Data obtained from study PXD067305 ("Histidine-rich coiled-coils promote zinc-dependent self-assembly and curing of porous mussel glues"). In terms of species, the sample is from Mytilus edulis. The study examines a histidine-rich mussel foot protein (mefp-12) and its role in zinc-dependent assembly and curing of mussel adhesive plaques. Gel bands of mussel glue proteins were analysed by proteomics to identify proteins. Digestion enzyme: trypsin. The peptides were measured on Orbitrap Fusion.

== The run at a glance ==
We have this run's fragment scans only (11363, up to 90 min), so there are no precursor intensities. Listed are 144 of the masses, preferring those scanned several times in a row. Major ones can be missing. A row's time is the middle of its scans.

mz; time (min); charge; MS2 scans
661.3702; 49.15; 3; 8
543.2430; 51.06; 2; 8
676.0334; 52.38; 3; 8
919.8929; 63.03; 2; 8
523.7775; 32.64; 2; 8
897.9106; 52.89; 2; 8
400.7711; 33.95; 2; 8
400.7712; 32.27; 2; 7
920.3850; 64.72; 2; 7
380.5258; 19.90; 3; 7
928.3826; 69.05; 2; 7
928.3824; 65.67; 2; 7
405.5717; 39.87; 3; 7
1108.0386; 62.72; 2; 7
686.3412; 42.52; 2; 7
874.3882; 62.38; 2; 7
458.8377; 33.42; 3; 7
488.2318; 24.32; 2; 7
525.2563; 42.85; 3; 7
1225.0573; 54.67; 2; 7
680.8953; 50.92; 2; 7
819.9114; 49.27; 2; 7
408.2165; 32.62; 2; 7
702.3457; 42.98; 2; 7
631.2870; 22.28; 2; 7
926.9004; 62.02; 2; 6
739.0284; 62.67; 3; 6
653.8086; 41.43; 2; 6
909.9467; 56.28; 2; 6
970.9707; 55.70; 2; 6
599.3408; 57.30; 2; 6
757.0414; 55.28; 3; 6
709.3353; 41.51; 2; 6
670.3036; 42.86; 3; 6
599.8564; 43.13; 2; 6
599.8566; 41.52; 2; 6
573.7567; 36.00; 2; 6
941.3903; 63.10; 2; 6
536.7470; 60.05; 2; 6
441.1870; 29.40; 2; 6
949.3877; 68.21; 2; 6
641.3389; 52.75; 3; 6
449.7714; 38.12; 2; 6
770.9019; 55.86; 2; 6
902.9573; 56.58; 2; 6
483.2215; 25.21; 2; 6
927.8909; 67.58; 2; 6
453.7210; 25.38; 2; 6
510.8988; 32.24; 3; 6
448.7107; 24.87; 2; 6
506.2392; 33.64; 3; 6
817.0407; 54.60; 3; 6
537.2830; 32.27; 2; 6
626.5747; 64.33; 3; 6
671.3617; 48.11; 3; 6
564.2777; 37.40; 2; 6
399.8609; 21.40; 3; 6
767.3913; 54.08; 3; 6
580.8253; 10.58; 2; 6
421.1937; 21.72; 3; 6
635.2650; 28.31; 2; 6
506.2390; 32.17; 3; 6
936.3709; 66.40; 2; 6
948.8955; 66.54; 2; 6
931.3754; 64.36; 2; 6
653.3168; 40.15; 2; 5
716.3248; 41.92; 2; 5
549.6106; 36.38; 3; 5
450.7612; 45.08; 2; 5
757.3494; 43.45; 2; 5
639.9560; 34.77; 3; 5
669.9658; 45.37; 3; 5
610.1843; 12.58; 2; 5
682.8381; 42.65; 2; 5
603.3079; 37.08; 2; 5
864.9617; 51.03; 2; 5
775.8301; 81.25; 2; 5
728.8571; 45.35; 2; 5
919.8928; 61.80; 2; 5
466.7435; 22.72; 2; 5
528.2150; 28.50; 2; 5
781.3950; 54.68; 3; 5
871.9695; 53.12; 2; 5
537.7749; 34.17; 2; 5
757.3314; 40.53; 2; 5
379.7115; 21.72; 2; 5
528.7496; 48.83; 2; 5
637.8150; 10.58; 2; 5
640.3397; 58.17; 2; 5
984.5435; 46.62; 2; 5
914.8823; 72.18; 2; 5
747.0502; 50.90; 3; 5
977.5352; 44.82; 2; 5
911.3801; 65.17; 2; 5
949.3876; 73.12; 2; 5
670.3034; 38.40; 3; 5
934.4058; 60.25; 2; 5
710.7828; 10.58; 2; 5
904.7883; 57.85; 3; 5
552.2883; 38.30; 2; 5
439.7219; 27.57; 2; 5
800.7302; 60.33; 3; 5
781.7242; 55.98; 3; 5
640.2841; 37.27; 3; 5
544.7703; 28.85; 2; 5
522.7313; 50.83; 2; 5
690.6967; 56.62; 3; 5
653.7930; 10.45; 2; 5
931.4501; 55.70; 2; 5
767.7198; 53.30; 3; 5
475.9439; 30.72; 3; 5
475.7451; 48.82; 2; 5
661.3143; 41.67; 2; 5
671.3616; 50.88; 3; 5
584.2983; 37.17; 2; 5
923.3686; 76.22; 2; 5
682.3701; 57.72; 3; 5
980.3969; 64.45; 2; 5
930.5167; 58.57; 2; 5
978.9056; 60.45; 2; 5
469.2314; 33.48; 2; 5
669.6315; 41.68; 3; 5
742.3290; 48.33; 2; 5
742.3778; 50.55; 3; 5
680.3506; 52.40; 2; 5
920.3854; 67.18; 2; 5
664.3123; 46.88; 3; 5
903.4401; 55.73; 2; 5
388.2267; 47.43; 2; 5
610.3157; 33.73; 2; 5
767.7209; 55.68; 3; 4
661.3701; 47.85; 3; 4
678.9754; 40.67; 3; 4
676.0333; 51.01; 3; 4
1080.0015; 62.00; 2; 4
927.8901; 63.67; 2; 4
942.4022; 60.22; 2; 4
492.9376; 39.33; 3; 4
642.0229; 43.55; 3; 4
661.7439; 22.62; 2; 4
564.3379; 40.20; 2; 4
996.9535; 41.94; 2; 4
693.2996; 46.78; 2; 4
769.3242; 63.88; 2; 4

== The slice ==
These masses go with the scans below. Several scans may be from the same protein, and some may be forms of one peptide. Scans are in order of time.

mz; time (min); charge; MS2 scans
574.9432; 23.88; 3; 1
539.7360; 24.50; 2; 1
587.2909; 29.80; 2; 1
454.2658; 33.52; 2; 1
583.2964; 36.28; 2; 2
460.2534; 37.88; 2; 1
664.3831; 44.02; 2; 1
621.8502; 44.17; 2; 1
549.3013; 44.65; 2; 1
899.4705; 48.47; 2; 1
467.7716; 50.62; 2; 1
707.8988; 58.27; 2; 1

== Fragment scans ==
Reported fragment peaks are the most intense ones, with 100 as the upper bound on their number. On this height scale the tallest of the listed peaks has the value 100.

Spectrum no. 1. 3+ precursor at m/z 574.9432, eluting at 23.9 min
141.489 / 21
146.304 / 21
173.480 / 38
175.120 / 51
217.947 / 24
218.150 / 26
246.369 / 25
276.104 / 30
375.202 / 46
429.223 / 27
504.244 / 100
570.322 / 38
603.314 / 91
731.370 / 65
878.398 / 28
Peak assignments: y(1) +R 175.120, y(3) +AE 375.202, y(4) +E 504.244, y(5) +V 603.314, y(6) +Q 731.370, y(7) +M(+15.99) 878.398, b(5) 570.322, int(M(+15.99)Q) 276.104
Best match: KIQEAM(+15.99)QM(+15.99)QVEAER
Posterior probability: 0.99
Not ruled out: none close
Source protein: Uncharacterized protein C16G5.07c,Stomatin-like protein 2, mitochondrial (MEDL_5440, A0A8S3Q175)

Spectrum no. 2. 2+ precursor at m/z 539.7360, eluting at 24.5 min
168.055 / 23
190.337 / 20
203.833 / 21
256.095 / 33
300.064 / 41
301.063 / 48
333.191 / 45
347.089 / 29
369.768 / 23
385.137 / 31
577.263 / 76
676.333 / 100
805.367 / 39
Peak assignments: y(3) +TGR 333.191, y(5) +ED 577.263, y(6) +V 676.333, y(7) +E 805.367, b(3)-H2O 256.095, b(4)-H2O 385.137
Best match: DGTEVEDTGR
Posterior probability: 0.90
Not ruled out: none close
Source protein: non-specific serine/threonine protein kinase (MEDL_6004, A0A8S3Q337)

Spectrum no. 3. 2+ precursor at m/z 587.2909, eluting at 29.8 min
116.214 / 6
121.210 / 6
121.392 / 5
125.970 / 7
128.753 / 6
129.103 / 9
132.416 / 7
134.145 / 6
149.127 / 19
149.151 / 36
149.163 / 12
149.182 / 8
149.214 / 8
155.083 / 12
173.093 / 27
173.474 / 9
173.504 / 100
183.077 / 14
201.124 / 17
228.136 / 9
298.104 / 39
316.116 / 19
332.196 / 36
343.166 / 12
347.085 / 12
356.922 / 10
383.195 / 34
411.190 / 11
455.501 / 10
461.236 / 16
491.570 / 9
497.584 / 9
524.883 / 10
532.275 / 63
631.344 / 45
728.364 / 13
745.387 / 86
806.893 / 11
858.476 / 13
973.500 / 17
Peak assignments: y(3) +GQK 332.196, y(4) +E 461.236, y(5) +A 532.275, y(6) +V 631.344, y(7) +N 745.387, y(8) +I 858.476, y(9) +D 973.500, b(3) +EAD 316.116, y(1)-H2O 129.103, y(7)-NH3 728.364, b(2)-H2O 183.077, b(3)-H2O 298.104, b(4)-H2O 411.190, a(2) 173.093, int(IN) 228.136
Best match: EADINVAEGQK
Posterior probability: 0.99
Not ruled out: none close
Source protein: Uncharacterized protein C16G5.07c,Stomatin-like protein 2, mitochondrial (MEDL_5440, A0A8S3Q175)

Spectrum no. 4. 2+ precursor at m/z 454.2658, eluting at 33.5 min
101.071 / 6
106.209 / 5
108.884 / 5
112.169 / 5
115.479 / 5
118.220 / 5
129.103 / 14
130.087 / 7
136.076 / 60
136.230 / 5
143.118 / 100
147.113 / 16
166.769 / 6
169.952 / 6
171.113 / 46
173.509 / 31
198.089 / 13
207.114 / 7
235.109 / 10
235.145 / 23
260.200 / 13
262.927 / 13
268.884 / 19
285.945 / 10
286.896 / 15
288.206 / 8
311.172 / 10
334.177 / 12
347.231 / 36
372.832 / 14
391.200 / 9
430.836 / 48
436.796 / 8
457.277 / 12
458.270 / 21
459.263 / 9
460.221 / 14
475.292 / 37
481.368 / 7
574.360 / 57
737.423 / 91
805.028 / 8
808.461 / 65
Peak assignments: y(1) +K 147.113, y(2) +L 260.200, y(3) +S 347.231, y(4) +Q 475.292, y(5) +V 574.360, y(6) +Y 737.423, y(7) +A 808.461, b(2) +VA 171.113, b(3) +Y 334.177, y(1)-H2O 129.103, y(1)-NH3 130.087, y(4)-H2O 457.277, a(2) 143.118, int(AY-CO) 207.114, int(AY) 235.109, int(YVQ) 391.200, immonium Q 101.071, immonium Y 136.076
Best match: VAYVQSLK
Posterior probability: 0.99
Not ruled out: none close
Source protein: Uncharacterized protein C16G5.07c,Stomatin-like protein 2, mitochondrial (MEDL_5440, A0A8S3Q175)

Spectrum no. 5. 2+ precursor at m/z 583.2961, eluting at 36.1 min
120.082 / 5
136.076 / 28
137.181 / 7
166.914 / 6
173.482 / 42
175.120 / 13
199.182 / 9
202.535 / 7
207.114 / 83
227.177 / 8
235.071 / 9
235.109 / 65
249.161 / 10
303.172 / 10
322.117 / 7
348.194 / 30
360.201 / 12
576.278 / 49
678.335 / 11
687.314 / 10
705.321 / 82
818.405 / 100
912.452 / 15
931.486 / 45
Peak assignments: y(1) +R 175.120, y(3) +GQ 360.201, y(5) +SE 576.278, y(6) +E 705.321, y(7) +L 818.405, y(8) +I 931.486, b(2) +AY 235.109, b(3) +I 348.194, y(6)-H2O 687.314, a(2) 207.114, int(IL-CO) 199.182, int(IL) 227.177, immonium Y 136.076
Best match: AYILESEGQR
Posterior probability: 0.99
Not ruled out: none close
Source protein: Uncharacterized protein C16G5.07c,Stomatin-like protein 2, mitochondrial (MEDL_5440, A0A8S3Q175)

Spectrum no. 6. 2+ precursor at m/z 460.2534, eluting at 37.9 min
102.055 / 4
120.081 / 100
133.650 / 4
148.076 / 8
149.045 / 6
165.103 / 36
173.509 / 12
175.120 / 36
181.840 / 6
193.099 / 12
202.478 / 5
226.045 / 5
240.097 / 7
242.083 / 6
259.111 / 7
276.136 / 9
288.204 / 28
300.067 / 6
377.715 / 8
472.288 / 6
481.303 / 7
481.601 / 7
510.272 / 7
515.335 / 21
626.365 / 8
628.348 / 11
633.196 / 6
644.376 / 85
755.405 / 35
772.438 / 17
Peak assignments: y(1) +R 175.120, y(2) +I 288.204, y(4) +NL 515.335, y(5) +E 644.376, y(6) +Q 772.438, b(2) +FQ 276.136, y(5)-H2O 626.365, y(6)-NH3 755.405, y(6)-H2O^2 377.715, b(2)-NH3 259.111, immonium E 102.055, immonium F 120.081
Best match: FQENLIR
Posterior probability: 0.98
Not ruled out: none close
Source protein: PPM1E (MEDL_40668, A0A8S3T1Q7)

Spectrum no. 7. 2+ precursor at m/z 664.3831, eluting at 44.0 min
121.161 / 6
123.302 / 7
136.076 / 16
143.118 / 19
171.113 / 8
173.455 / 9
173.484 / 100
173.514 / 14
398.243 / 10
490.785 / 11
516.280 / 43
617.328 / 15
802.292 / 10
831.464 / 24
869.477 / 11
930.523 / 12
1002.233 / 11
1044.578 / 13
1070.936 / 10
Peak assignments: y(5) 516.280, y(6) +T 617.328, y(8) +TL 831.464, y(9) +V 930.523, y(10) +N 1044.578, b(2) +AV 171.113, b(4) +LN 398.243, a(2) 143.118
Best match: AVLNVTLTPSQGK
Posterior probability: 0.99
Not ruled out: none close
Source protein: AP3M (MEDL_42926, A0A8S3T960)

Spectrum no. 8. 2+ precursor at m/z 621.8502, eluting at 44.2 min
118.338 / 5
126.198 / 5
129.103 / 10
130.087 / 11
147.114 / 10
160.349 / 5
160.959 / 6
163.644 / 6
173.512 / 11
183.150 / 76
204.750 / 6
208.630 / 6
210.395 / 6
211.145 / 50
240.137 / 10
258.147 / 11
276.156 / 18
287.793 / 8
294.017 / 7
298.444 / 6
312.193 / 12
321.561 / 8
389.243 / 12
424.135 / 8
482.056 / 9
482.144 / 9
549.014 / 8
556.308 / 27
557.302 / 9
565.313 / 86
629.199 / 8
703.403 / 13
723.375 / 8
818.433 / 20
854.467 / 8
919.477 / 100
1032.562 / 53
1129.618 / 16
Peak assignments: y(1) +K 147.114, y(2) +E 276.156, y(3) +I 389.243, y(6) +NSI 703.403, y(7) +D 818.433, y(8) +T 919.477, y(9) +L 1032.562, y(10) +P 1129.618, y(10)^2 565.313, b(2) +IP 211.145, b(8) 854.467, y(1)-H2O 129.103, y(1)-NH3 130.087, y(2)-H2O 258.147, y(10)-H2O^2 556.308, b(7)-H2O 723.375, a(2) 183.150, int(PLT) 312.193
Best match: IPLTDNSIIEK
Posterior probability: 0.99
Not ruled out: none close
Source protein: Large ribosomal subunit protein uL30 (MEDL_51395, A0A8S3TYC4)

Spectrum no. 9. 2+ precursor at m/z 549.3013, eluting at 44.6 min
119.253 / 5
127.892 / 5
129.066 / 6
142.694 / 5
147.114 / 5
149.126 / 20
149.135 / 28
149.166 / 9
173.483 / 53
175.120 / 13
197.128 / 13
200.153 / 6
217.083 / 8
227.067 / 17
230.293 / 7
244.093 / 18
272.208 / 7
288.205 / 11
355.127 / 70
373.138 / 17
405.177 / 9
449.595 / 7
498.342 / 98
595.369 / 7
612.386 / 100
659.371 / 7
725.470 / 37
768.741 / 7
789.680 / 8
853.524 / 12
Peak assignments: y(1) +R 175.120, y(2) +L 288.205, y(4) +PL 498.342, y(5) +N 612.386, y(6) +I 725.470, y(7) +Q 853.524, b(3) +EDQ 373.138, b(2)-H2O 227.067, b(3)-H2O 355.127, a(2) 217.083, int(DQ) 244.093
Best match: EDQINPLLR
Posterior probability: 0.99
Not ruled out: none close
Source protein: Large ribosomal subunit protein uL30 (MEDL_51395, A0A8S3TYC4)

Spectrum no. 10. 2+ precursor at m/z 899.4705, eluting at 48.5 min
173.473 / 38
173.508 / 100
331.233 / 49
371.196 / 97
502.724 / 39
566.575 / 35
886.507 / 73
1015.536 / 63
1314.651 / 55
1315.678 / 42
Peak assignments: y(3) +LAK 331.233, y(9) 886.507, y(10) +E 1015.536, y(13) +NNA 1314.651, b(3) +LEQ 371.196
Best match: LEQINNAEGEANAILAK
Posterior probability: 0.90
Not ruled out: none close
Source protein: Uncharacterized protein C16G5.07c,Stomatin-like protein 2, mitochondrial (MEDL_5440, A0A8S3Q175)

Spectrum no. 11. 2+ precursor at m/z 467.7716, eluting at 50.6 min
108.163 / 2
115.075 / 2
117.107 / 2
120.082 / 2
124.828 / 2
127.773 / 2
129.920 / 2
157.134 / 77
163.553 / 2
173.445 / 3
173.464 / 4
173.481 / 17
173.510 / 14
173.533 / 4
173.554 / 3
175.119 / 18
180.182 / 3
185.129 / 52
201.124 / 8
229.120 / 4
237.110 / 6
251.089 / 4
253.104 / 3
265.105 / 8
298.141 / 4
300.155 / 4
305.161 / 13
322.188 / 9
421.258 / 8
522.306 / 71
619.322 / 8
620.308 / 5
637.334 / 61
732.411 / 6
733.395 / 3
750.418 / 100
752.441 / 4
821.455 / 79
Peak assignments: y(1) +R 175.119, y(2) +F 322.188, y(3) +V 421.258, y(4) +T 522.306, y(5) +D 637.334, y(6) +L 750.418, y(7) +A 821.455, b(2) +IA 185.129, y(2)-NH3 305.161, y(5)-H2O 619.322, y(5)-NH3 620.308, y(6)-H2O 732.411, y(6)-NH3 733.395, a(2) 157.134, int(TV) 201.124, int(LD) 229.120, int(ALD) 300.155, immonium F 120.082
Best match: IALDTVFR
Posterior probability: 0.99
Not ruled out: none close
Source protein: Uncharacterized protein C16G5.07c,Stomatin-like protein 2, mitochondrial (MEDL_5440, A0A8S3Q175)

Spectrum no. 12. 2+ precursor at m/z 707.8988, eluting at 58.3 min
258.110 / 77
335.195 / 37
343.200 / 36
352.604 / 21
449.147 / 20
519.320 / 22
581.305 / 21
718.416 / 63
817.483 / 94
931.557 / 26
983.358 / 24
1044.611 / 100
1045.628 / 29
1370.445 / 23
Peak assignments: y(3) +TSK 335.195, y(5) +AI 519.320, y(7) +AQ 718.416, y(8) +V 817.483, y(10) +NI 1044.611, b(3) +ADA 258.110
Best match: ADAINIVAQAITSK
Posterior probability: 0.90
Not ruled out: none close
Source protein: Uncharacterized protein C16G5.07c,Stomatin-like protein 2, mitochondrial (MEDL_5440, A0A8S3Q175)

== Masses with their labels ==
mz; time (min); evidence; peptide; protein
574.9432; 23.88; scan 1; KIQEAM(+15.99)QM(+15.99)QVEAER; Uncharacterized protein C16G5.07c,Stomatin-like protein 2, mitochondrial (A0A8S3Q175)
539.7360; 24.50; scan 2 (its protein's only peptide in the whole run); DGTEVEDTGR; non-specific serine/threonine protein kinase (A0A8S3Q337) (rests on one peptide)
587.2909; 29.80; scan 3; EADINVAEGQK; Uncharacterized protein C16G5.07c,Stomatin-like protein 2, mitochondrial (A0A8S3Q175)
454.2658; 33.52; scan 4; VAYVQSLK; Uncharacterized protein C16G5.07c,Stomatin-like protein 2, mitochondrial (A0A8S3Q175)
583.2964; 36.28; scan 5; AYILESEGQR; Uncharacterized protein C16G5.07c,Stomatin-like protein 2, mitochondrial (A0A8S3Q175)
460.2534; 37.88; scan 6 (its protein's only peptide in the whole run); FQENLIR; PPM1E (A0A8S3T1Q7) (rests on one peptide)
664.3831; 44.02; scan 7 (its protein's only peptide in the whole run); AVLNVTLTPSQGK; AP3M (A0A8S3T960) (rests on one peptide)
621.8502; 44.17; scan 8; IPLTDNSIIEK; Large ribosomal subunit protein uL30 (A0A8S3TYC4)
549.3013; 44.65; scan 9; EDQINPLLR; Large ribosomal subunit protein uL30 (A0A8S3TYC4)
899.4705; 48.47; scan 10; LEQINNAEGEANAILAK; Uncharacterized protein C16G5.07c,Stomatin-like protein 2, mitochondrial (A0A8S3Q175)
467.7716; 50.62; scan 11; IALDTVFR; Uncharacterized protein C16G5.07c,Stomatin-like protein 2, mitochondrial (A0A8S3Q175)
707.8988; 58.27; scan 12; ADAINIVAQAITSK; Uncharacterized protein C16G5.07c,Stomatin-like protein 2, mitochondrial (A0A8S3Q175)

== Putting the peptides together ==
- Scans 1, 3, 4, 5, 10, 11 and 12: 7 peptides of Uncharacterized protein C16G5.07c,Stomatin-like protein 2, mitochondrial (MEDL_5440, A0A8S3Q175). These scans cover residues 72-79, 111-118, 155-168, 172-192, 204-220 and 225-238 of its 342 residues.
- Scans 8 and 9: 2 peptides of Large ribosomal subunit protein uL30 (MEDL_51395, A0A8S3TYC4). These scans cover residues 162-172 and 232-240 of its 243 residues.